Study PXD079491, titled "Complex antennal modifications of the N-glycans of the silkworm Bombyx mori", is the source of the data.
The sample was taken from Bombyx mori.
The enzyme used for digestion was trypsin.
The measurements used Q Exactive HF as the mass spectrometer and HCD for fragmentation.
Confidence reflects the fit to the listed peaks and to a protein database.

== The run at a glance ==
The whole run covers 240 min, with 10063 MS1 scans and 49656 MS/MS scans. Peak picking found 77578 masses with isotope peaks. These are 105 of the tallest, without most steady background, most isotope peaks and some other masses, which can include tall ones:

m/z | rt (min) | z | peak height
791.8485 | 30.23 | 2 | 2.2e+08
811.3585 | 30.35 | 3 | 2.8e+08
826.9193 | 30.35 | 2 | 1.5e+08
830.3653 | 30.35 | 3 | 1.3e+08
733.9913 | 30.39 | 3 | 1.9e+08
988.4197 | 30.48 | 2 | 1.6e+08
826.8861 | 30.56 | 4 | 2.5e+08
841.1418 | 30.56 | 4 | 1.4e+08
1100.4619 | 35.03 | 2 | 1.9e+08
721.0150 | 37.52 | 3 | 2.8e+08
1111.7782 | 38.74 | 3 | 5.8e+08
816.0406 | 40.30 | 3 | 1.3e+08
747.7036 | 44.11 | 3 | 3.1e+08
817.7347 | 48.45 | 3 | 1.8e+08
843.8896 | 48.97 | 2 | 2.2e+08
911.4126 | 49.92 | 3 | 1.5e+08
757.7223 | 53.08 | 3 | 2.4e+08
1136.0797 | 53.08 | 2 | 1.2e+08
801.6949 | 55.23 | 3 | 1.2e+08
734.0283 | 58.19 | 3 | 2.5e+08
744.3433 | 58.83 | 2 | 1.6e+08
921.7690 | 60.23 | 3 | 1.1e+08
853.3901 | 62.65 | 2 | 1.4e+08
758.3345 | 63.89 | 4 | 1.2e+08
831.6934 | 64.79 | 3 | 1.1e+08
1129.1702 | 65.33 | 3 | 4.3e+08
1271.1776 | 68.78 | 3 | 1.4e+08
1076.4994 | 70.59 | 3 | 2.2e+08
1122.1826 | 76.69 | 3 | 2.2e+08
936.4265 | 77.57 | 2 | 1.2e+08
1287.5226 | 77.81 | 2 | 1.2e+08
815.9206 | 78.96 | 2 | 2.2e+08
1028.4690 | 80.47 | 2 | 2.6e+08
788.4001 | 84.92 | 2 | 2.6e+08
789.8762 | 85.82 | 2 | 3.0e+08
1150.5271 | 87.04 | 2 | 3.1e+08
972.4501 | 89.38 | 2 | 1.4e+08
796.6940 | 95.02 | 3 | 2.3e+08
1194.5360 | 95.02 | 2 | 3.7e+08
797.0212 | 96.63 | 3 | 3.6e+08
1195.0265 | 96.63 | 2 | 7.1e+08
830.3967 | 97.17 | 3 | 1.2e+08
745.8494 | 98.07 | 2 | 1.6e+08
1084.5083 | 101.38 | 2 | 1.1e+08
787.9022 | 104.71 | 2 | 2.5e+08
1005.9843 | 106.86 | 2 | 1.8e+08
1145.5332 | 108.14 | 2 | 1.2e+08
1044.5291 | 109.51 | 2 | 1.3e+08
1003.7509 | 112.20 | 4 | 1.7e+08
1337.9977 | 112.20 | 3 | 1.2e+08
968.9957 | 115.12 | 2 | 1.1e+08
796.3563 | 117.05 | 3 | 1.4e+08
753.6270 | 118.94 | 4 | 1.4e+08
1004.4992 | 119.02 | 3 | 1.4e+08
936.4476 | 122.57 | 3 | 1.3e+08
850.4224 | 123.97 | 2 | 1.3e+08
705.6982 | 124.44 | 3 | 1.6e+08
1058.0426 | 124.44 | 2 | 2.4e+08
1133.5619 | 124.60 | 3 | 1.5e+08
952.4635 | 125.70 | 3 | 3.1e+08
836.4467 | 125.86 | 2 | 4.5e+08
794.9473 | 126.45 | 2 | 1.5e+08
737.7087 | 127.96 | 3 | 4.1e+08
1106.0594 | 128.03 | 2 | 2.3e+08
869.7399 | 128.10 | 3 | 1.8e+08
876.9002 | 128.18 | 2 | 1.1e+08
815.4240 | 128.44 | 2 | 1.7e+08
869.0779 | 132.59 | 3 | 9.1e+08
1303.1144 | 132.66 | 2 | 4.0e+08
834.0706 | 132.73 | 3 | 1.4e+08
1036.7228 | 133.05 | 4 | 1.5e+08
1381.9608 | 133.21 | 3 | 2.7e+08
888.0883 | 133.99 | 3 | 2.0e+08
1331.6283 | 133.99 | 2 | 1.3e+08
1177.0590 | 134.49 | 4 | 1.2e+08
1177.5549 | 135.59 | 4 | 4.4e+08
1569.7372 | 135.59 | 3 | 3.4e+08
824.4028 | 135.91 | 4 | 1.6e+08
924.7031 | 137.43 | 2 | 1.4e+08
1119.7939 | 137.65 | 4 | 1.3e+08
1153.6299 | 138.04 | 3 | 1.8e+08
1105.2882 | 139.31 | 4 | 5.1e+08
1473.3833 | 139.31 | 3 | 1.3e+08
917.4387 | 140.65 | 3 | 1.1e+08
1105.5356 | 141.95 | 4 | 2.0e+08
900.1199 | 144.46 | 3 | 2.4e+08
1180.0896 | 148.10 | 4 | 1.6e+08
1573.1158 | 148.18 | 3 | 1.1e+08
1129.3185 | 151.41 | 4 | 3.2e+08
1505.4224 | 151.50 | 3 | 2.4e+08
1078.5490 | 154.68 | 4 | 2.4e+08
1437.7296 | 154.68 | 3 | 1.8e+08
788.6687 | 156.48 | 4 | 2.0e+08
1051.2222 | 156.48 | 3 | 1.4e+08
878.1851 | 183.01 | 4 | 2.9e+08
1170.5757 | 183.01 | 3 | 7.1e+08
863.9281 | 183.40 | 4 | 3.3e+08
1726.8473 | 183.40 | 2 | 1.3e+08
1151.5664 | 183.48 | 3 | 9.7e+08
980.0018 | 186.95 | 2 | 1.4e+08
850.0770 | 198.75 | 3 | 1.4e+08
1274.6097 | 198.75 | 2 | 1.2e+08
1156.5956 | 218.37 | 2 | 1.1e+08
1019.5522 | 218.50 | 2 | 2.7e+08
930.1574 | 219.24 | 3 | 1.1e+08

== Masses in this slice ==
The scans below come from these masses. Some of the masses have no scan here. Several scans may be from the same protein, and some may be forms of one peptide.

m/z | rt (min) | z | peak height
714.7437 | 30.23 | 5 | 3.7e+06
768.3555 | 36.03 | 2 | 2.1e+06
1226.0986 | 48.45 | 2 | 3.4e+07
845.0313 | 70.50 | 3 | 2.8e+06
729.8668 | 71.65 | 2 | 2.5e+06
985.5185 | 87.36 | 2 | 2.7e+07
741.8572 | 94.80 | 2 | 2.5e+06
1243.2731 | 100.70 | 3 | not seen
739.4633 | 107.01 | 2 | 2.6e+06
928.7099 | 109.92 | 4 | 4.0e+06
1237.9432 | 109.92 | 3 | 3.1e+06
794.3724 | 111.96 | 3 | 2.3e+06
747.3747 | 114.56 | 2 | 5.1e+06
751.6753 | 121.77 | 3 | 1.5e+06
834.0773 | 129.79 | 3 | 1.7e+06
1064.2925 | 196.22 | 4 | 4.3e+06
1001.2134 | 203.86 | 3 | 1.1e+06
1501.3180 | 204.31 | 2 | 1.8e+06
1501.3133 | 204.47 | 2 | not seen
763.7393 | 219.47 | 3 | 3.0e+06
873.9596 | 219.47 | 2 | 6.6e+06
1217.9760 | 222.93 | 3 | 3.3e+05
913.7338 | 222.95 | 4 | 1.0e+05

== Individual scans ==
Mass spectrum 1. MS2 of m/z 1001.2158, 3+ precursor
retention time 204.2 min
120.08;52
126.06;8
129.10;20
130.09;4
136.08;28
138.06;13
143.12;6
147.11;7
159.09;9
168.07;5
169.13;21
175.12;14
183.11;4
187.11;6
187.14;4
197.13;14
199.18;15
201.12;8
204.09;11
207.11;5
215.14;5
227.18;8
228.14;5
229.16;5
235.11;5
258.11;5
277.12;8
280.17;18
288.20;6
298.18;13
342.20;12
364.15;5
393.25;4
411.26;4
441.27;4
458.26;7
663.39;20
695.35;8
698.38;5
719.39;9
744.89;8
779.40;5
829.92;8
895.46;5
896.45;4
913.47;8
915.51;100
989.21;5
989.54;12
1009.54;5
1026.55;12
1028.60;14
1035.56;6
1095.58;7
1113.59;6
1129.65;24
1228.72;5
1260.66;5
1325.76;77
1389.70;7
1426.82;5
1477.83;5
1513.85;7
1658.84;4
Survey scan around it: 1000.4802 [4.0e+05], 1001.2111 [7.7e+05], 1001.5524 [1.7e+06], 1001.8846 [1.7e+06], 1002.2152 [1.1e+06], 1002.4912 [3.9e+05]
Ions assigned:
175.12: y1 +R
288.20: y2 +L
719.39: y6
915.51: y8 +PV
458.26: y8^2+
1028.60: y9 +L
1129.65: y10 +T
1325.76: y12 +PV
663.39: y12^2+
1426.82: y13 +T
1513.85: y14 +S
227.18: b2 +LI
342.20: b3 +D
441.27: b4 +V
698.38: b6 +QE
913.47: b8 +NT
1026.55: b9 +L
1113.59: b10 +S
1260.66: b11 +F
1389.70: b12 +E
895.46: b8-18
896.45: b8-17
1095.58: b10-18
1658.84: b15-18
199.18: a2
169.13: PV-28 internal
183.11: LS-18 internal
187.11: VS internal
187.14: TL-28 internal
197.13: PV internal
201.12: LS internal
207.11: SF-28 internal
215.14: TL internal
228.14: VQ internal
235.11: SF internal
258.11: QE internal
277.12: FE internal
280.17: TPV-18 internal
298.18: TPV internal
364.15: SFE internal
411.26: PVTL internal
120.08: imm F
159.09: imm W
Sequence: LIDVQENTLSFEVSTPVTLPVGTWSLR
How sure: very high, 99%
Also possible: n/a
Source protein: protein-glutamine gamma-glutamyltransferase (A0A8R2R716)

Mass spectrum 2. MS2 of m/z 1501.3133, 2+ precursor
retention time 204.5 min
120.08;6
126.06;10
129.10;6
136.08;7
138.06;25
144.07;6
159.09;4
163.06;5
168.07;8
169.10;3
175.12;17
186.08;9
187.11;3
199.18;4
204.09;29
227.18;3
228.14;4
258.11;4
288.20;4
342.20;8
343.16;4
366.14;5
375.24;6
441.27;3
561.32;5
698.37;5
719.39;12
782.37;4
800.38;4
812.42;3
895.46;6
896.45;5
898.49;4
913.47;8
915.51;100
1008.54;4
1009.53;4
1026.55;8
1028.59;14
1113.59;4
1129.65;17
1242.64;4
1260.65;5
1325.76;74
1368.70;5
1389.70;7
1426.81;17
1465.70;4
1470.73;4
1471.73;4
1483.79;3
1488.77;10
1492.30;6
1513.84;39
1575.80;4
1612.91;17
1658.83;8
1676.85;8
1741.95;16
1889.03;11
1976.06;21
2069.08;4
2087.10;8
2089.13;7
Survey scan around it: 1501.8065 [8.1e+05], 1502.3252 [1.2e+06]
Same neutral mass as scan 1, in a different charge state and at about the same time. The peaks in common include that scan's y2, y6, y8, y9, y10, y12, y13 and y14.
Ions assigned:
175.12: y1 +R
288.20: y2 +L
375.24: y3 +S
561.32: y4 +W
719.39: y6 +GT
915.51: y8 +PV
1028.59: y9 +L
1129.65: y10 +T
1325.76: y12 +PV
1426.81: y13 +T
1513.84: y14 +S
1612.91: y15 +V
1741.95: y16 +E
1889.03: y17 +F
1976.06: y18 +S
2089.13: y19 +L
227.18: b2 +LI
342.20: b3 +D
441.27: b4 +V
698.37: b6 +QE
812.42: b7 +N
913.47: b8 +T
1026.55: b9 +L
1113.59: b10 +S
1260.65: b11 +F
1389.70: b12 +E
1488.77: b13 +V
1575.80: b14 +S
1676.85: b15 +T
2087.10: b19
898.49: y8-17
895.46: b8-18
896.45: b8-17
1008.54: b9-18
1009.53: b9-17
1242.64: b11-18
1471.73: b13-17
1658.83: b15-18
2069.08: b19-18
199.18: a2
1492.30: precursor-18^2+
169.10: VS-18 internal
187.11: VS internal
228.14: VQ internal
258.11: QE internal
343.16: DVQ internal
120.08: imm F
159.09: imm W
Sequence: LIDVQENTLSFEVSTPVTLPVGTWSLR
How sure: very high, 99%
Also possible: n/a
Source protein: protein-glutamine gamma-glutamyltransferase (A0A8R2R716)

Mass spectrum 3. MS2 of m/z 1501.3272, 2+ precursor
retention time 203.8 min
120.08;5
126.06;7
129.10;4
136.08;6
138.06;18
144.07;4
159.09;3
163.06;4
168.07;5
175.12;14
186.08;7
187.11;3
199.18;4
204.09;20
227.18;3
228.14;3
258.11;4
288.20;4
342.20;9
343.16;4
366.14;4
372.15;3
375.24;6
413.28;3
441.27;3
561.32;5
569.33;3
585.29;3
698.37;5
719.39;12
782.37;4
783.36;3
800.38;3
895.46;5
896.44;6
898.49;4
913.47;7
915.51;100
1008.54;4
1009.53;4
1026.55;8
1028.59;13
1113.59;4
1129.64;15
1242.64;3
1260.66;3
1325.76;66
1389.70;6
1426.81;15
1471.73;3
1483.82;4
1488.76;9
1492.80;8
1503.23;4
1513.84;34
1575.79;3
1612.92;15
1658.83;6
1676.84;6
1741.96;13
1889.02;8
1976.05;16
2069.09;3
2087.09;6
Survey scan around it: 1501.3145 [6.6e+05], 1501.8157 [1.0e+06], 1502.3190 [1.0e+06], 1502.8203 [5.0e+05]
Same neutral mass as scan 1, in a different charge state and at about the same time. Shared peaks include scan 1's y2, y6, y8, y9, y10, y12, y13 and y14.
Ions assigned:
175.12: y1 +R
288.20: y2 +L
375.24: y3 +S
561.32: y4 +W
719.39: y6 +GT
915.51: y8 +PV
1028.59: y9 +L
1129.64: y10 +T
1325.76: y12 +PV
1426.81: y13 +T
1513.84: y14 +S
1612.92: y15 +V
1741.96: y16 +E
1889.02: y17 +F
1976.05: y18 +S
227.18: b2 +LI
342.20: b3 +D
441.27: b4 +V
569.33: b5 +Q
698.37: b6 +E
913.47: b8 +NT
1026.55: b9 +L
1113.59: b10 +S
1260.66: b11 +F
1389.70: b12 +E
1488.76: b13 +V
1575.79: b14 +S
1676.84: b15 +T
2087.09: b19
898.49: y8-17
895.46: b8-18
896.44: b8-17
1008.54: b9-18
1009.53: b9-17
1242.64: b11-18
1471.73: b13-17
1658.83: b15-18
2069.09: b19-18
199.18: a2
413.28: a4
187.11: VS internal
228.14: VQ internal
258.11: QE internal
343.16: DVQ internal
372.15: QEN internal
120.08: imm F
159.09: imm W
Sequence: LIDVQENTLSFEVSTPVTLPVGTWSLR
How sure: very high, 99%
Also possible: n/a
Source protein: protein-glutamine gamma-glutamyltransferase (A0A8R2R716)

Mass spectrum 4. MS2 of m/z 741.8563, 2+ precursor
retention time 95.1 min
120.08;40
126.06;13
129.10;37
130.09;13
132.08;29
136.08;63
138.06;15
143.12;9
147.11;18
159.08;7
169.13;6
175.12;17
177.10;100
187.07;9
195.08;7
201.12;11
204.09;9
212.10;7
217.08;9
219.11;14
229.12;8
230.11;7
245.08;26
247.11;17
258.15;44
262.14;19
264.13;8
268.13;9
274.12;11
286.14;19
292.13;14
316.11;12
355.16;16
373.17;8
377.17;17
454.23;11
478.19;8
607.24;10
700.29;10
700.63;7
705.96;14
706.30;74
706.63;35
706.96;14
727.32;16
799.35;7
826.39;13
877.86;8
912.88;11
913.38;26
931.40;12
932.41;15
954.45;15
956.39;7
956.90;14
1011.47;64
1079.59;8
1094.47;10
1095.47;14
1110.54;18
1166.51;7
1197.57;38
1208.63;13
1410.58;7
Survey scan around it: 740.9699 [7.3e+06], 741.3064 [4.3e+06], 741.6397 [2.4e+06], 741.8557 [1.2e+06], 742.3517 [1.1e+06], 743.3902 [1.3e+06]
Ions assigned:
175.12: y1 +R
727.32: y5
826.39: y6 +V
954.45: y8 +GA
1011.47: y9 +G
1110.54: y10 +V
1197.57: y11 +S
286.14: b2 +[Carbamidomethyl]-DL
373.17: b3 +S
268.13: b2-18
355.16: b3-18
454.23: b4-18
258.15: a2
136.08: imm Y
Sequence: [Carbamidomethyl]-DLSVGGAVTQC[Carbamidomethyl]YR
How sure: low, 50%
Also possible: D[Carbamidomethyl]LSVGGAVTQC[Carbamidomethyl]YR [very low, 15%]
These differ only in where the modification sits.
Source protein: 60S ribosomal protein L18a (692695, A0A8R2DPL3), if the peptide is right

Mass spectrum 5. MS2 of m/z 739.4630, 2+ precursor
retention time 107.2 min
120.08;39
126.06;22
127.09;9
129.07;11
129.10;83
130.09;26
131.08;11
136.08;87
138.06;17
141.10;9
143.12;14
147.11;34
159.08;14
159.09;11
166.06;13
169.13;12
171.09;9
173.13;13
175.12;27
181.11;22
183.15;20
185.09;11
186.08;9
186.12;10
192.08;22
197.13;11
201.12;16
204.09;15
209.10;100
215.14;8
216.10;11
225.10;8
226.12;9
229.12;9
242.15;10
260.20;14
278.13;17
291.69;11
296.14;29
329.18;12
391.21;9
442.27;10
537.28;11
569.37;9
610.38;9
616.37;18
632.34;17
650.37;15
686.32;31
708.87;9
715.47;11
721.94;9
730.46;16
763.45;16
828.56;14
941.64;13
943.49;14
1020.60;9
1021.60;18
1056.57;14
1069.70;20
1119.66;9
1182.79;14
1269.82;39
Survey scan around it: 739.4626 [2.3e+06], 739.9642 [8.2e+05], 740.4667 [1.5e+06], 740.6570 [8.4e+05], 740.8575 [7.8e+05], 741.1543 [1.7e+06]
Ions assigned:
147.11: y1 +K
260.20: y2 +I
715.47: y6
828.56: y7 +I
941.64: y8 +I
1069.70: y9 +Q
1182.79: y10 +I
1269.82: y11 +S
209.10: b2 +AH
296.14: b3 +S
537.28: b5 +IQ
650.37: b6 +I
763.45: b7 +I
1119.66: b10 +KVE
129.10: y1-18
130.09: y1-17
569.37: y5-18
278.13: b3-18
391.21: b4-18
181.11: a2
730.46: precursor-18^2+
329.18: SIQ internal
442.27: SIQI internal
Sequence: AHSIQIIKVEVIK
How sure: very high, 99%
Also possible: n/a
Source protein: 60S ribosomal protein L18a (692695, A0A8R2DPL3)

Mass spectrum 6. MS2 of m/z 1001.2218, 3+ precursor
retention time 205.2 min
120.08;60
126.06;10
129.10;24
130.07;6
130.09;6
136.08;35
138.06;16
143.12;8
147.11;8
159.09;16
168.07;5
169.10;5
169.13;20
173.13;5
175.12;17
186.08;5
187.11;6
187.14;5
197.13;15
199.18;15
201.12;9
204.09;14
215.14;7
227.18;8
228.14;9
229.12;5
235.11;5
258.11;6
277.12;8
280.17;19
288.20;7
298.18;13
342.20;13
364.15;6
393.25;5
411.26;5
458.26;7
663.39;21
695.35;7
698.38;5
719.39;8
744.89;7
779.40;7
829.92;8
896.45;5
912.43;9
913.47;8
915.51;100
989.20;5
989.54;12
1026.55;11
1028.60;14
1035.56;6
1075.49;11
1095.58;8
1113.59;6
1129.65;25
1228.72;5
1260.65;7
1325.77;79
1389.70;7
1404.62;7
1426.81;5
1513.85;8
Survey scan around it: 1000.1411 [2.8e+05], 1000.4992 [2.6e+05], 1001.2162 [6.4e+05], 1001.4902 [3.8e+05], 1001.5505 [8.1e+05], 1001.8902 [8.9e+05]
Same neutral mass as scan 3, in a different charge state. The peaks in common include that scan's y2, y6, y8, y9, y10, y12, y13 and y14.
Ions assigned:
175.12: y1 +R
288.20: y2 +L
719.39: y6
915.51: y8 +PV
458.26: y8^2+
1028.60: y9 +L
1129.65: y10 +T
1228.72: y11 +V
1325.77: y12 +P
663.39: y12^2+
1426.81: y13 +T
1513.85: y14 +S
227.18: b2 +LI
342.20: b3 +D
698.38: b6 +VQE
913.47: b8 +NT
1026.55: b9 +L
1113.59: b10 +S
1260.65: b11 +F
1389.70: b12 +E
896.45: b8-17
1095.58: b10-18
199.18: a2
169.10: VS-18 internal
169.13: PV-28 internal
173.13: LS-28 internal
187.11: VS internal
187.14: TL-28 internal
197.13: PV internal
201.12: LS internal
215.14: TL internal
228.14: VQ internal
229.12: ID internal
235.11: SF internal
258.11: QE internal
277.12: FE internal
280.17: TPV-18 internal
298.18: TPV internal
364.15: SFE internal
411.26: PVTL internal
120.08: imm F
159.09: imm W
Sequence: LIDVQENTLSFEVSTPVTLPVGTWSLR
How sure: very high, 99%
Also possible: n/a
Source protein: protein-glutamine gamma-glutamyltransferase (A0A8R2R716)

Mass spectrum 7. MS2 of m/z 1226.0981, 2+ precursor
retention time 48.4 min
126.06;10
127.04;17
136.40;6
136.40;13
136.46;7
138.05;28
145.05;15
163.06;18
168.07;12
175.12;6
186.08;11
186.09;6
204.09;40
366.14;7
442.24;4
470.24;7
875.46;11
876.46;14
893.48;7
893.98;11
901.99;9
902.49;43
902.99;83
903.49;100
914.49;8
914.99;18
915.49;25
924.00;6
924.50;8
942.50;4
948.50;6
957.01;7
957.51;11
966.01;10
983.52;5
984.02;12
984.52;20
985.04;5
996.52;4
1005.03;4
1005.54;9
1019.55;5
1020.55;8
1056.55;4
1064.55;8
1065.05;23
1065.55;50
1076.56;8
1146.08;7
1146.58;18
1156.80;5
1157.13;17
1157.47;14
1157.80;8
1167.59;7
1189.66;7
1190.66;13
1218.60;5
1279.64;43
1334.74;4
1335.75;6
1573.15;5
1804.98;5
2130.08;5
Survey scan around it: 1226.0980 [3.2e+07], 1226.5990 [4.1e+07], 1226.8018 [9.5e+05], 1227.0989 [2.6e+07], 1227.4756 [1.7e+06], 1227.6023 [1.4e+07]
Ions assigned: nothing assigned
Sequence: unknown

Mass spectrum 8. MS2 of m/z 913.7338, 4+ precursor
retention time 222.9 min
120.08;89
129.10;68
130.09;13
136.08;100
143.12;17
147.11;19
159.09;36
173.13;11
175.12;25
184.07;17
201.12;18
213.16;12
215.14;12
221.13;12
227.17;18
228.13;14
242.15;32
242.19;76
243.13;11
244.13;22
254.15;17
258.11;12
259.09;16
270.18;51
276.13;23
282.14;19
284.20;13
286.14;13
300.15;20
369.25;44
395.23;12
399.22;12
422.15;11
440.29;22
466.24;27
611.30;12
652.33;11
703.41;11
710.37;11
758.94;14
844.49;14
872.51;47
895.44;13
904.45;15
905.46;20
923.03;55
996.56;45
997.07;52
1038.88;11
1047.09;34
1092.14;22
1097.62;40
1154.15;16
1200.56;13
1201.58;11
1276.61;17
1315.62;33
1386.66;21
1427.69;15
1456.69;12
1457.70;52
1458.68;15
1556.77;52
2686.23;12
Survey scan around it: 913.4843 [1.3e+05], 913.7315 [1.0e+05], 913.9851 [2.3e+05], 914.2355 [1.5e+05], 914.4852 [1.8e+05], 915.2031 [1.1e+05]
Ions assigned:
175.12: y1 +R
466.24: y3 +QY
758.94: y12^2+
872.51: y15^2+ +GGI
923.03: y16^2+ +T
996.56: y17^2+ +F
1047.09: y18^2+ +T
1097.62: y19^2+ +T
1154.15: y20^2+ +L
259.09: b2 +EE
422.15: b3 +Y
228.13: GGI internal
284.20: GIL internal
399.22: GILD internal
120.08: imm F
136.08: imm Y
159.09: imm W
Sequence: EEYVQFAEWYLTTFTGGILDVLLRILDQYR
How sure: high, 90%
Also possible: n/a
Source protein: Importin N-terminal domain-containing protein (A0A8R2C974)

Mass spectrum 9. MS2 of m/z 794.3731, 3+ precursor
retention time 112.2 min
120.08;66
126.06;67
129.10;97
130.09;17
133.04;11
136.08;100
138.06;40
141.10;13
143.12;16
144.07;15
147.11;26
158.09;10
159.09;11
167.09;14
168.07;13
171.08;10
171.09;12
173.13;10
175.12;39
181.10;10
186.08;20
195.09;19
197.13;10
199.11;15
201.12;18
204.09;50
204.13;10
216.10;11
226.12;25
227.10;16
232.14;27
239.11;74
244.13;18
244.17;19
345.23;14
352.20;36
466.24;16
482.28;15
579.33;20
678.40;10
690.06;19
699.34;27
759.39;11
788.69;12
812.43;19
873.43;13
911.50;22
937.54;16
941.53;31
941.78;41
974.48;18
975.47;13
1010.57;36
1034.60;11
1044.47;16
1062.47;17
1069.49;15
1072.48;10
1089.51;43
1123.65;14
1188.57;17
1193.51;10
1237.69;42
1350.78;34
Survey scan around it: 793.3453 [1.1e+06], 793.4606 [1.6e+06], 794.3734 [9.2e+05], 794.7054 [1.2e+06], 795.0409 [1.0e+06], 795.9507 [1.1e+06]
Ions assigned:
175.12: y1 +R
232.14: y2 +G
345.23: y3 +I
482.28: y4 +H
759.39: y6 +NY
873.43: y7 +N
974.48: y8 +T
1089.51: y9 +D
1188.57: y10 +V
1069.49: y19^2+
244.13: b2 +KD
1062.47: b10
1193.51: b11 +M
158.09: y1-17
1072.48: y9-17
226.12: b2-18
227.10: b2-17
1044.47: b10-18
788.69: precursor-17^3+
120.08: imm F
136.08: imm Y
Sequence: KDPEAETGFSMVDTNNYHIGR
How sure: very high, 99%
Also possible: n/a
Source protein: protein-glutamine gamma-glutamyltransferase (A0A8R2R716)

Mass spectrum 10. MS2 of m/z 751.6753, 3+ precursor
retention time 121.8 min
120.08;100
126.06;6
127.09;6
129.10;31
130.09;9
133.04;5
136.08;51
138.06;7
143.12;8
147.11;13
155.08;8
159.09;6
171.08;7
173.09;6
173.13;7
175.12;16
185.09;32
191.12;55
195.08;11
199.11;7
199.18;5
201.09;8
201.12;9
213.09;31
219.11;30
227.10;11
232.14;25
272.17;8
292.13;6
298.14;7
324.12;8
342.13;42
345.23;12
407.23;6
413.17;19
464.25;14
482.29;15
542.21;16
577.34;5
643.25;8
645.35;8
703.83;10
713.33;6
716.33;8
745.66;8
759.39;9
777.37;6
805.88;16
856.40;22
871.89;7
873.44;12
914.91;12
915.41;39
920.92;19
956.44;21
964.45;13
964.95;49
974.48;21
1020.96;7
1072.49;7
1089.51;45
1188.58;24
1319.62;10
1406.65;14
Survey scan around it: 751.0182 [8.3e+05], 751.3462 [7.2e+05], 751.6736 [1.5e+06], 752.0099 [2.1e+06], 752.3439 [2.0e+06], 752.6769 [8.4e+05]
Compared with scan 9, the neutral mass is about 128.09 Da lighter. The peaks in common include that scan's y2, y3, y4, y6, y7, y8, y9 and y10.
Ions assigned:
175.12: y1 +R
232.14: y2 +G
345.23: y3 +I
482.29: y4 +H
645.35: y5 +Y
759.39: y6 +N
873.44: y7 +N
974.48: y8 +T
1089.51: y9 +D
1188.58: y10 +V
1319.62: y11 +M
1406.65: y12 +S
703.83: y12^2+
777.37: y13^2+ +F
805.88: y14^2+ +G
856.40: y15^2+ +T
920.92: y16^2+ +E
956.44: y17^2+ +A
1020.96: y18^2+ +E
713.33: y19^3+ +P
213.09: b2 +DP
342.13: b3 +E
413.17: b4 +A
542.21: b5 +E
643.25: b6 +T
1072.49: y9-17
195.08: b2-18
324.12: b3-18
185.09: a2
745.66: precursor-18^3+
173.09: EA-28 internal
199.11: PE-28 internal
201.09: EA internal
227.10: PE internal
292.13: GFS internal
298.14: PEA internal
120.08: imm F
136.08: imm Y
Sequence: DPEAETGFSMVDTNNYHIGR
How sure: very high, 99%
Also possible: n/a
Source protein: protein-glutamine gamma-glutamyltransferase (A0A8R2R716)

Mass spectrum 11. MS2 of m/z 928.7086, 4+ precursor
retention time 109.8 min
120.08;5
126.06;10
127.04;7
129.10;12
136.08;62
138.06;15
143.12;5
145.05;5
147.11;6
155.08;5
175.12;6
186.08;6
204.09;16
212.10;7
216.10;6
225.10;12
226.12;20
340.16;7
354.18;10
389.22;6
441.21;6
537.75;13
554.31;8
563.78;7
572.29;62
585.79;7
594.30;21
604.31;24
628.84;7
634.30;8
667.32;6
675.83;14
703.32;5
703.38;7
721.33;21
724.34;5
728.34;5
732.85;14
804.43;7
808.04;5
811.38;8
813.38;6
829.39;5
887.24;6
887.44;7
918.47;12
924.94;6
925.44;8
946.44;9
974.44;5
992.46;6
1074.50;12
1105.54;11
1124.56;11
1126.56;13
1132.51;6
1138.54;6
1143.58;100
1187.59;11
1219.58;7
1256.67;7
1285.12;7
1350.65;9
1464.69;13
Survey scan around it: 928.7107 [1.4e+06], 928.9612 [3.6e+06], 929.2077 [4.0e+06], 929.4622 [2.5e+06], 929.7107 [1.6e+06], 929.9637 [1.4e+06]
Ions assigned:
147.11: y1 +K
389.22: y3 +NQ
604.31: y5 +SQ
703.38: y6 +V
804.43: y7 +T
918.47: y8 +N
1143.58: y10 +PQ
572.29: y10^2+
1256.67: y11 +I
628.84: y11^2+
1124.56: y20^2+
225.10: b2 +HS
634.30: b6
721.33: b7 +S
946.44: b9 +PQ
1074.50: b10 +Q
537.75: b10^2+
1187.59: b11 +L
594.30: b11^2+
1350.65: b12 +Y
675.83: b12^2+
1464.69: b13 +N
732.85: b13^2+
924.94: b17^2+
1285.12: b23^2+
129.10: y1-18
1126.56: y10-17
563.78: y10-17^2+
703.32: b7-18
585.79: b11-17^2+
667.32: b12-17^2+
724.34: b13-17^2+
1138.54: b21-17^2+
1219.58: b22-18^2+
155.08: PG internal
212.10: NP internal
216.10: TN internal
226.12: PQ internal
340.16: PQN internal
354.18: PQQ internal
441.21: SPQQ internal
136.08: imm Y
925.44: b17^2+ isotope
Sequence: HSPPTNSPQQLYNPGMVSQQTYIPQNTVSQNQK
How sure: very high, 99%
Also possible: n/a
Source protein: PDZ GRASP-type domain-containing protein (101740181, A0A8R2ALG2)

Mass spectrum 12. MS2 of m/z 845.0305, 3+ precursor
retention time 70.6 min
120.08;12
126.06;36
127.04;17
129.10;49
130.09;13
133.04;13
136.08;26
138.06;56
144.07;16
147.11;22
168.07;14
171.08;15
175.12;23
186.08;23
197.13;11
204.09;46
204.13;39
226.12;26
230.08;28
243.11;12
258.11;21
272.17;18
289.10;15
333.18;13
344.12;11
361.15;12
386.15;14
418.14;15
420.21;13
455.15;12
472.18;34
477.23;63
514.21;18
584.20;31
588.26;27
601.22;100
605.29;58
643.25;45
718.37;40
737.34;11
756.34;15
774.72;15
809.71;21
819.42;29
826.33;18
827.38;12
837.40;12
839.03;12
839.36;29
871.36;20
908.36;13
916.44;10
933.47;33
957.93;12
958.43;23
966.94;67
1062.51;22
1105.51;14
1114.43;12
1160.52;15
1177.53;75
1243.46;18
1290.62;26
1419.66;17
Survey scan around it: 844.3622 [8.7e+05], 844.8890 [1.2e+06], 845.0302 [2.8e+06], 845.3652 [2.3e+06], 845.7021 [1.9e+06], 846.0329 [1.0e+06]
Ions assigned:
147.11: y1 +K
204.13: y2 +G
333.18: y3 +E
420.21: y4 +S
477.23: y5 +G
605.29: y6 +Q
718.37: y7 +I
819.42: y8 +T
933.47: y9 +N
1062.51: y10 +E
1177.53: y11 +D
1290.62: y12 +I
1419.66: y13 +E
966.94: y17^2+
230.08: b2 +ND
344.12: b3 +N
472.18: b4 +Q
601.22: b5 +E
826.33: b7 +PQ
1114.43: b9 +C[Carbamidomethyl]Q
1243.46: b10 +E
129.10: y1-18
130.09: y1-17
588.26: y6-17
916.44: y9-17
1160.52: y11-17
957.93: y17-18^2+
958.43: y17-17^2+
455.15: b4-17
584.20: b5-17
839.03: precursor-18^3+
839.36: precursor-17^3+
226.12: PQ internal
243.11: NQ internal
258.11: QE internal
289.10: QC[Carbamidomethyl] internal
386.15: PQC[Carbamidomethyl] internal
418.14: C[Carbamidomethyl]QE internal
514.21: PQC[Carbamidomethyl]Q internal
643.25: PQC[Carbamidomethyl]QE internal
756.34: PQC[Carbamidomethyl]QEI internal
133.04: imm C(cam)
Sequence: NDNQEPQC[Carbamidomethyl]QEIDENTIQGSEGK
How sure: very high, 99%
Also possible: n/a
Source protein: Protein slender lobes (A0A8R2AR09)

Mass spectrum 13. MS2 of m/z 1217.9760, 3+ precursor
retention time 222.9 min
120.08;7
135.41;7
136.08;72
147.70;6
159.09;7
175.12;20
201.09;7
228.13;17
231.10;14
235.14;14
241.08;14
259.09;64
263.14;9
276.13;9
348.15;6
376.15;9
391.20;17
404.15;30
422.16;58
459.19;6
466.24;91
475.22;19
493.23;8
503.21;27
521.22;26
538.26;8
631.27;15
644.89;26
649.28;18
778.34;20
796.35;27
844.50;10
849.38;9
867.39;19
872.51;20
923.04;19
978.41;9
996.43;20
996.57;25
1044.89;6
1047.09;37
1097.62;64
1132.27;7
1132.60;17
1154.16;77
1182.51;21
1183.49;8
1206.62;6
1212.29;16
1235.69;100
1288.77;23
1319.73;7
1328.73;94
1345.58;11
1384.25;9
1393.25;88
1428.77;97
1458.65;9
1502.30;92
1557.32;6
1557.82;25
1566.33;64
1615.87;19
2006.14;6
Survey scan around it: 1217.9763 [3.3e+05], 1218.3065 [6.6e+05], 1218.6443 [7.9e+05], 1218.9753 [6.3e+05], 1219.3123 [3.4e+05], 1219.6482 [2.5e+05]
Same neutral mass as scan 8, in a different charge state and at about the same time. The peaks in common include scan 8's y1, y3, y15^2+, y16^2+, y17^2+, y18^2+, y19^2+ and y20^2+.
Ions assigned:
175.12: y1 +R
466.24: y3 +QY
1288.77: y10
644.89: y10^2+
872.51: y15^2+
923.04: y16^2+ +T
996.57: y17^2+ +F
1047.09: y18^2+ +T
1097.62: y19^2+ +T
1154.16: y20^2+ +L
1235.69: y21^2+ +Y
1328.73: y22^2+ +W
1393.25: y23^2+ +E
1428.77: y24^2+ +A
1502.30: y25^2+ +F
1566.33: y26^2+ +Q
1615.87: y27^2+ +V
259.09: b2 +EE
422.16: b3 +Y
521.22: b4 +V
649.28: b5 +Q
796.35: b6 +F
867.39: b7 +A
996.43: b8 +E
1182.51: b9 +W
1345.58: b10 +Y
1458.65: b11 +L
1319.73: y22-18^2+
1384.25: y23-18^2+
1557.32: y26-18^2+
1557.82: y26-17^2+
241.08: b2-18
404.15: b3-18
503.21: b4-18
631.27: b5-18
778.34: b6-18
849.38: b7-18
978.41: b8-18
231.10: a2
493.23: a4
1212.29: precursor-17^3+
201.09: AE internal
228.13: VQ internal
235.14: YV-28 internal
263.14: YV internal
276.13: QF internal
348.15: FAE internal
391.20: YVQ internal
120.08: imm F
136.08: imm Y
159.09: imm W
Sequence: EEYVQFAEWYLTTFTGGILDVLLRILDQYR
How sure: very high, 99%
Also possible: n/a
Source protein: Importin N-terminal domain-containing protein (A0A8R2C974)

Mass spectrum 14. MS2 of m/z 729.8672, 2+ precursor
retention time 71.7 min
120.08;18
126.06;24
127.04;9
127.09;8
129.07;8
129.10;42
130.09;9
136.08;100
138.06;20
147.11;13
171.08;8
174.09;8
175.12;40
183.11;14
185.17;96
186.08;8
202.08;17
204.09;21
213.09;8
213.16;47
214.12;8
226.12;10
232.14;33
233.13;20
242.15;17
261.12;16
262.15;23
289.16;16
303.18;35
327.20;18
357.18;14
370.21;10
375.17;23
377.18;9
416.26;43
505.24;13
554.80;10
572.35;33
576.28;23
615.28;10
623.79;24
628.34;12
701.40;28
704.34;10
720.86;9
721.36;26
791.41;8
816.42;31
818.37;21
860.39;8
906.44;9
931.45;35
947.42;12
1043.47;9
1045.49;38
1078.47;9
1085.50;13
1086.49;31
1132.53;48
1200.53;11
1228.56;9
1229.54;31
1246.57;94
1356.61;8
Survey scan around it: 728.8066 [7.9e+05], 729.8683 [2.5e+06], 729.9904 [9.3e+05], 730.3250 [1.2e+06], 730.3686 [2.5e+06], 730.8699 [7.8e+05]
Ions assigned: nothing assigned
Sequence: unknown

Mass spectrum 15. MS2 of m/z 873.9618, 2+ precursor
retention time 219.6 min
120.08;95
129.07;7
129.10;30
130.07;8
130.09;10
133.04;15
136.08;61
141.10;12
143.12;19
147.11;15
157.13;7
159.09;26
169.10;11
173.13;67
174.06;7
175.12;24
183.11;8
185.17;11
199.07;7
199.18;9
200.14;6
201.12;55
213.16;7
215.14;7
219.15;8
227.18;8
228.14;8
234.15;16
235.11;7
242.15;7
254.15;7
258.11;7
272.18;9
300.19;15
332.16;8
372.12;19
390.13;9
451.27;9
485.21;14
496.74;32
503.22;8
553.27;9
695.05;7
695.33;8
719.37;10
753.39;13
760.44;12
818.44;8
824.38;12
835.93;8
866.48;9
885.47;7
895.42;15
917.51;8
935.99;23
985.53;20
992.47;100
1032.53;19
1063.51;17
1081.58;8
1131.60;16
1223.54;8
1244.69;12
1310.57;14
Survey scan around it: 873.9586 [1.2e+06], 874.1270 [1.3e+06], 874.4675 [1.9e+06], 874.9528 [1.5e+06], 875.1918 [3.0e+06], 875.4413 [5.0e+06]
Ions assigned:
175.12: y1 +R
272.18: y2 +P
719.37: y5 +HFY
818.44: y6 +V
917.51: y7 +V
1032.53: y8 +D
1131.60: y9 +V
1244.69: y10 +L
174.06: b1 +[Acetyl]-M
390.13: b3 +ES
503.22: b4 +L
372.12: b3-18
485.21: b4-18
120.08: imm F
136.08: imm Y
Sequence: [Acetyl]-MESLLVDVVHFYPR
How sure: very high, 99%
Also possible: n/a
Source protein: protein-glutamine gamma-glutamyltransferase (A0A8R2R716)

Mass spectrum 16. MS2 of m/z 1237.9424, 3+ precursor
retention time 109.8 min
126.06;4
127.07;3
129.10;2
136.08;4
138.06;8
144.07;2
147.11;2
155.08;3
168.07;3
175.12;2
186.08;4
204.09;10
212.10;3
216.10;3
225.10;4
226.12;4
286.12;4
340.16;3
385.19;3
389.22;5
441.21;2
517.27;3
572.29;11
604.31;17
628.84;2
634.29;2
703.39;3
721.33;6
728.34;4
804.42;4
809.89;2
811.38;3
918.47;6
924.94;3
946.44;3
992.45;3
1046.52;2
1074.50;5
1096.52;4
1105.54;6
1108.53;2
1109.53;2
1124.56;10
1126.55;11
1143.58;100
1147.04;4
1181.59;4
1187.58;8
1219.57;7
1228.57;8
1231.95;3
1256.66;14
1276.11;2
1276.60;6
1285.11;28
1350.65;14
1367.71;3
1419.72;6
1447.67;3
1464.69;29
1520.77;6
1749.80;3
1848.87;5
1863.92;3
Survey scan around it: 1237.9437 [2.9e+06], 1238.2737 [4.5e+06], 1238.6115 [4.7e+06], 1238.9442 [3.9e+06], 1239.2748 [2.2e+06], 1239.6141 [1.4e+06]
Same neutral mass as scan 11, in a different charge state and at about the same time. The peaks in common include that scan's y5, y7, y8, y10, y10^2+, y11, y11^2+ and y20^2+.
Ions assigned:
147.11: y1 +K
389.22: y3 +NQ
517.27: y4 +Q
604.31: y5 +S
804.42: y7 +TV
918.47: y8 +N
1046.52: y9 +Q
1143.58: y10 +P
572.29: y10^2+
1256.66: y11 +I
628.84: y11^2+
1419.72: y12 +Y
1520.77: y13 +T
1863.92: y16 +SQQ
1124.56: y20^2+
1181.59: y21^2+ +N
225.10: b2 +HS
634.29: b6
721.33: b7 +S
946.44: b9 +PQ
1074.50: b10 +Q
1187.58: b11 +L
1350.65: b12 +Y
1464.69: b13 +N
809.89: b15^2+ +PG
1749.80: b16 +M
1848.87: b17 +V
924.94: b17^2+
1096.52: b20^2+ +SQQ
1147.04: b21^2+ +T
1228.57: b22^2+ +Y
1285.11: b23^2+ +I
129.10: y1-18
1126.55: y10-17
1447.67: b13-17
1219.57: b22-18^2+
1276.11: b23-18^2+
1276.60: b23-17^2+
155.08: PG internal
212.10: NP internal
216.10: TN internal
226.12: PQ internal
286.12: PGM internal
340.16: PQN internal
385.19: PGMV internal
441.21: SPQQ internal
136.08: imm Y
Sequence: HSPPTNSPQQLYNPGMVSQQTYIPQNTVSQNQK
How sure: very high, 99%
Also possible: n/a
Source protein: PDZ GRASP-type domain-containing protein (101740181, A0A8R2ALG2)

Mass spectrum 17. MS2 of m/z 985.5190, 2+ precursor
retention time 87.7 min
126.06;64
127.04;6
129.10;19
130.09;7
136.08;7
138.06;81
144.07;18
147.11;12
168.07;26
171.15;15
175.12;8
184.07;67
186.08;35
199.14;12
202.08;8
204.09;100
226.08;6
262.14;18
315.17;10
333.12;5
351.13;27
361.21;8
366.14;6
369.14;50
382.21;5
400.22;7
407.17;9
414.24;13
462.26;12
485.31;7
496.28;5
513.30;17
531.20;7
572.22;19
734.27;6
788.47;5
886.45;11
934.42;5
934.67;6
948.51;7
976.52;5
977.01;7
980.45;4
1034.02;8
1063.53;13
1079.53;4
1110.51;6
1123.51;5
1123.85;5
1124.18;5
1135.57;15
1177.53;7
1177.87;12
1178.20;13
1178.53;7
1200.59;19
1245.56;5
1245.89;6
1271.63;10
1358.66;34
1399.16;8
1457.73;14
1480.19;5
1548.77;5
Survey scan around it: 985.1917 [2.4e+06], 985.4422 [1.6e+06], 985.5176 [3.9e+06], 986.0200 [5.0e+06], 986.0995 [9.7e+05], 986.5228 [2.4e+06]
Ions assigned:
147.11: y1 +K
262.14: y2 +D
361.21: y3 +V
462.26: y4 +T
948.51: y9
1063.53: y10 +D
1200.59: y11 +H
1271.63: y12 +A
1358.66: y13 +S
1457.73: y14 +V
886.45: y17^2+ +SNL
199.14: b2 +VV
400.22: b4 +SN
513.30: b5 +L
129.10: y1-18
130.09: y1-17
382.21: b4-18
496.28: b5-17
171.15: a2
485.31: a5
976.52: precursor-18^2+
315.17: SNL internal
414.24: VSNL internal
977.01: precursor-18^2+ isotope
Sequence: VVSNLVSAHDANSTLTVDK
How sure: very high, 99%
Also possible: n/a
Source protein: protein-glutamine gamma-glutamyltransferase (A0A8R2R716)

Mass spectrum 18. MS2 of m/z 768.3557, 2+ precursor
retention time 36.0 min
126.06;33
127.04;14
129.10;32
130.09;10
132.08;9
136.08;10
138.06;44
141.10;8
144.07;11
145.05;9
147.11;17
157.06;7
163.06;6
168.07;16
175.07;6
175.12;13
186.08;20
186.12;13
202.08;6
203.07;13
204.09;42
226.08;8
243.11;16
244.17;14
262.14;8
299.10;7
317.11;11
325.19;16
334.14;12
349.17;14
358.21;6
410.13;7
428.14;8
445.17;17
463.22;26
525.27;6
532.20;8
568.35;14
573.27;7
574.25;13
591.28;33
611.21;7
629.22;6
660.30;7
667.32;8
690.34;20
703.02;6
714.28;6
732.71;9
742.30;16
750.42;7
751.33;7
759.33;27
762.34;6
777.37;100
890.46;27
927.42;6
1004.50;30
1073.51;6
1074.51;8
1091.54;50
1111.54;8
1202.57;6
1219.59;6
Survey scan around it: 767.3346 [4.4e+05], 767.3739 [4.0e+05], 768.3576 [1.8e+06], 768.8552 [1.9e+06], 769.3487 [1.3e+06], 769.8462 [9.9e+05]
Ions assigned:
147.11: y1 +K
262.14: y2 +D
349.17: y3 +S
463.22: y4 +N
591.28: y5 +Q
690.34: y6 +V
777.37: y7 +S
890.46: y8 +I
1004.50: y9 +N
1091.54: y10 +S
1219.59: y11 +Q
667.32: y12^2+ +N
203.07: b2 +SD
317.11: b3 +N
445.17: b4 +Q
532.20: b5 +S
759.33: b7 +NI
129.10: y1-18
130.09: y1-17
573.27: y5-18
574.25: y5-17
1074.51: y10-17
1202.57: y11-17
299.10: b3-18
428.14: b4-17
629.22: b6-17
742.30: b7-17
927.42: b9-18
175.07: a2
202.08: SN internal
243.11: NQ internal
Sequence: SDNQSNISVQNSDK
How sure: very high, 99%
Also possible: n/a
Source protein: Protein slender lobes (A0A8R2AR09)

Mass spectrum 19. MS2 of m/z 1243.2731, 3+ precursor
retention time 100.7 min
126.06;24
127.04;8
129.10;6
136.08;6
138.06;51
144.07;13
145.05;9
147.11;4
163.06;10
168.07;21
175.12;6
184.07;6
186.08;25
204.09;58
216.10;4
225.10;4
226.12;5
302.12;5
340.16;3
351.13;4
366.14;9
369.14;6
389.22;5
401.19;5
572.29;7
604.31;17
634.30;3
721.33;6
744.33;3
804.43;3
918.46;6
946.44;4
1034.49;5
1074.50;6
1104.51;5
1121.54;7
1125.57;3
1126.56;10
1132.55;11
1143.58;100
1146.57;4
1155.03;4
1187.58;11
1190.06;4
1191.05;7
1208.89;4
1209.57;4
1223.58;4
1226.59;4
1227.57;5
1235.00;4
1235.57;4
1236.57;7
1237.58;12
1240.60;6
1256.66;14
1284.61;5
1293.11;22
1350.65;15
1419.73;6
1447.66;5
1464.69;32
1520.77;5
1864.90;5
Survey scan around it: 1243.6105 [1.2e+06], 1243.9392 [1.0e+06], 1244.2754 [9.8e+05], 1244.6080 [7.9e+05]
Against scan 16, the neutral mass is about 15.99 Da heavier. Recurring here: scan 16's y5, y7, y8, y10, y10^2+, y11, y12 and y13. Moved by the same mass, divided by the ion's charge: scan 16's b20^2+ to 1104.51, b21^2+ to 1155.03, b22^2+ to 1236.57, b23^2+ to 1293.11, y20^2+ to 1132.55.
Ions assigned:
147.11: y1 +K
389.22: y3 +NQ
604.31: y5 +SQ
804.43: y7 +TV
918.46: y8 +N
1143.58: y10 +PQ
572.29: y10^2+
1256.66: y11 +I
1419.73: y12 +Y
1520.77: y13 +T
1132.55: y20^2+
225.10: b2 +HS
634.30: b6
721.33: b7 +S
946.44: b9 +PQ
1074.50: b10 +Q
1187.58: b11 +L
1350.65: b12 +Y
1464.69: b13 +N
1104.51: b20^2+
1155.03: b21^2+ +T
1236.57: b22^2+ +Y
1293.11: b23^2+ +I
129.10: y1-18
1125.57: y10-18
1126.56: y10-17
1447.66: b13-17
1227.57: b22-18^2+
1284.61: b23-17^2+
1237.58: precursor-17^3+
216.10: TN internal
226.12: PQ internal
302.12: PGM[Oxidation] internal
340.16: PQN internal
401.19: PGM[Oxidation]V internal
136.08: imm Y
Sequence: HSPPTNSPQQLYNPGM[Oxidation]VSQQTYIPQNTVSQNQK
How sure: high, 95%
Also possible: n/a
Source protein: PDZ GRASP-type domain-containing protein (101740181, A0A8R2ALG2)

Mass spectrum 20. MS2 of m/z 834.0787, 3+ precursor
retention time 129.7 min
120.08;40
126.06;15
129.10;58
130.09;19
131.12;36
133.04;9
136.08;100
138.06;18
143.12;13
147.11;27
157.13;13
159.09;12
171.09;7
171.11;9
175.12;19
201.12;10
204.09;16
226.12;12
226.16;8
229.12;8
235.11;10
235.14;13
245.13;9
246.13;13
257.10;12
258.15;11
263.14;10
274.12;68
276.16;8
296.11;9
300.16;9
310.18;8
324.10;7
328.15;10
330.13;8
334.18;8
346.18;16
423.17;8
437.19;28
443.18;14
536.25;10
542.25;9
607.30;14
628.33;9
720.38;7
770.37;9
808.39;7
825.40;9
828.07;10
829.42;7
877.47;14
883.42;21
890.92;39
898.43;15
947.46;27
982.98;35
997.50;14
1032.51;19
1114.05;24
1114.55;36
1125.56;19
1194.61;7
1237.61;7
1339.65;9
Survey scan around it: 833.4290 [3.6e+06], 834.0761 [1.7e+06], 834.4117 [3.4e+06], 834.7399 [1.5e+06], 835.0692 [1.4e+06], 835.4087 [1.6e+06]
Ions assigned:
147.11: y1 +K
310.18: y2 +Y
263.14: y4^2+ +SQ
883.42: y15^2+
226.16: b2 +KP
129.10: y1-18
130.09: y1-17
828.07: precursor-17^3+
120.08: imm F
136.08: imm Y
Sequence: KPFVFDPIGDEDREDITSQYK picked at isotope +1
How sure: moderate, 70%
Also possible: n/a
Source protein: protein-glutamine gamma-glutamyltransferase (A0A8R2R716), if the peptide is right

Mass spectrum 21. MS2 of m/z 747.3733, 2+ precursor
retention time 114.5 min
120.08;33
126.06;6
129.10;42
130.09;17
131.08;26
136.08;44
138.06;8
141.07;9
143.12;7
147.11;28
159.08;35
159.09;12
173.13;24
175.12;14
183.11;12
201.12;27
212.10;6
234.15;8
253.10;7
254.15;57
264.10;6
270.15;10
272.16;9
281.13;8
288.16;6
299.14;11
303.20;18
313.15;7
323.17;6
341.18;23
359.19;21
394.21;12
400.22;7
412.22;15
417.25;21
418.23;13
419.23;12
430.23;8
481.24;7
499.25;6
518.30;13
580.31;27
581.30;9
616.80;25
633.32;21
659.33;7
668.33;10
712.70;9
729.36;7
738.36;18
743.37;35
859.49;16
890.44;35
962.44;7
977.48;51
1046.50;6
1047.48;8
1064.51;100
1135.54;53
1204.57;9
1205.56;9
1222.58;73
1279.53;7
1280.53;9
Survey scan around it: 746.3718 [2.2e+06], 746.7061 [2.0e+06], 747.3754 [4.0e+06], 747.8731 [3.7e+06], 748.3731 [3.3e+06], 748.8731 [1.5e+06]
Ions assigned:
147.11: y1 +K
303.20: y3 +GV
417.25: y4 +N
580.31: y5 +Y
743.37: y6 +Y
890.44: y7 +F
977.48: y8 +S
1064.51: y9 +S
1135.54: y10 +A
1222.58: y11 +S
668.33: y12^2+ +L
159.08: b2 +AS
272.16: b3 +L
359.19: b4 +S
430.23: b5 +A
129.10: y1-18
130.09: y1-17
400.22: y4-17
1046.50: y9-18
1047.48: y9-17
1204.57: y11-18
1205.56: y11-17
659.33: y12-18^2+
141.07: b2-18
254.15: b3-18
341.18: b4-18
412.22: b5-18
499.25: b6-18
131.08: a2
738.36: precursor-18^2+
173.13: SL-28 internal
183.11: SL-18 internal
201.12: SL internal
270.15: SLS-18 internal
288.16: SLS internal
120.08: imm F
136.08: imm Y
Sequence: ASLSASSFYYNGVK
How sure: very high, 99%
Also possible: n/a
Source protein: protein-glutamine gamma-glutamyltransferase (A0A8R2R716)

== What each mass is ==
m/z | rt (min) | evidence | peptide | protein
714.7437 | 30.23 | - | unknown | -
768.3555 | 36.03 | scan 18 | SDNQSNISVQNSDK | Protein slender lobes (A0A8R2AR09)
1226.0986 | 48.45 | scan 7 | unknown | -
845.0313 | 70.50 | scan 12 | NDNQEPQC[Carbamidomethyl]QEIDENTIQGSEGK | Protein slender lobes (A0A8R2AR09)
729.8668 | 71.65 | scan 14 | unknown | -
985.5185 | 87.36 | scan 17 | VVSNLVSAHDANSTLTVDK | protein-glutamine gamma-glutamyltransferase (A0A8R2R716)
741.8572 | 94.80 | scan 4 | [Carbamidomethyl]-DLSVGGAVTQC[Carbamidomethyl]YR (uncertain) | 60S ribosomal protein L18a (A0A8R2DPL3), if the peptide is right
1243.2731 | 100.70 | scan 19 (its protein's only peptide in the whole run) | HSPPTNSPQQLYNPGM[Oxidation]VSQQTYIPQNTVSQNQK | PDZ GRASP-type domain-containing protein (A0A8R2ALG2) (rests on one peptide)
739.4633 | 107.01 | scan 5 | AHSIQIIKVEVIK | 60S ribosomal protein L18a (A0A8R2DPL3)
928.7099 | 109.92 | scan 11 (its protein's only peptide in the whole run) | HSPPTNSPQQLYNPGMVSQQTYIPQNTVSQNQK | PDZ GRASP-type domain-containing protein (A0A8R2ALG2) (rests on one peptide)
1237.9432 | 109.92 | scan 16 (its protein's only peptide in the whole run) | HSPPTNSPQQLYNPGMVSQQTYIPQNTVSQNQK | PDZ GRASP-type domain-containing protein (A0A8R2ALG2) (rests on one peptide)
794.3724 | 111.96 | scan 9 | KDPEAETGFSMVDTNNYHIGR | protein-glutamine gamma-glutamyltransferase (A0A8R2R716)
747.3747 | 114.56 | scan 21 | ASLSASSFYYNGVK | protein-glutamine gamma-glutamyltransferase (A0A8R2R716)
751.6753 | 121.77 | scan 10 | DPEAETGFSMVDTNNYHIGR | protein-glutamine gamma-glutamyltransferase (A0A8R2R716)
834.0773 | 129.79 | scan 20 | KPFVFDPIGDEDREDITSQYK picked at isotope +1 (uncertain) | protein-glutamine gamma-glutamyltransferase (A0A8R2R716), if the peptide is right
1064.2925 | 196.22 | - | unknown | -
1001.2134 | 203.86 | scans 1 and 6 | LIDVQENTLSFEVSTPVTLPVGTWSLR | protein-glutamine gamma-glutamyltransferase (A0A8R2R716)
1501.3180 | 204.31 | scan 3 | LIDVQENTLSFEVSTPVTLPVGTWSLR | protein-glutamine gamma-glutamyltransferase (A0A8R2R716)
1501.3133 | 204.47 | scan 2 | LIDVQENTLSFEVSTPVTLPVGTWSLR | protein-glutamine gamma-glutamyltransferase (A0A8R2R716)
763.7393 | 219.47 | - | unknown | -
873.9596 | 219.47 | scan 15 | [Acetyl]-MESLLVDVVHFYPR | protein-glutamine gamma-glutamyltransferase (A0A8R2R716)
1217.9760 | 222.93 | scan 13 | EEYVQFAEWYLTTFTGGILDVLLRILDQYR | Importin N-terminal domain-containing protein (A0A8R2C974)
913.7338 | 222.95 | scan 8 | EEYVQFAEWYLTTFTGGILDVLLRILDQYR | Importin N-terminal domain-containing protein (A0A8R2C974)

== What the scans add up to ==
- Scans 1, 2, 3, 6, 9, 10, 15, 17 and 21: 6 peptides of protein-glutamine gamma-glutamyltransferase (A0A8R2R716). These scans cover residues 1-14, 96-122, 296-314, 404-424 and 520-533 of its 698 residues. Scan 20 may belong here too.
- Scans 12 and 18: 2 peptides of Protein slender lobes (A0A8R2AR09). These scans cover residues 1136-1149 and 1385-1406 of its 1642 residues.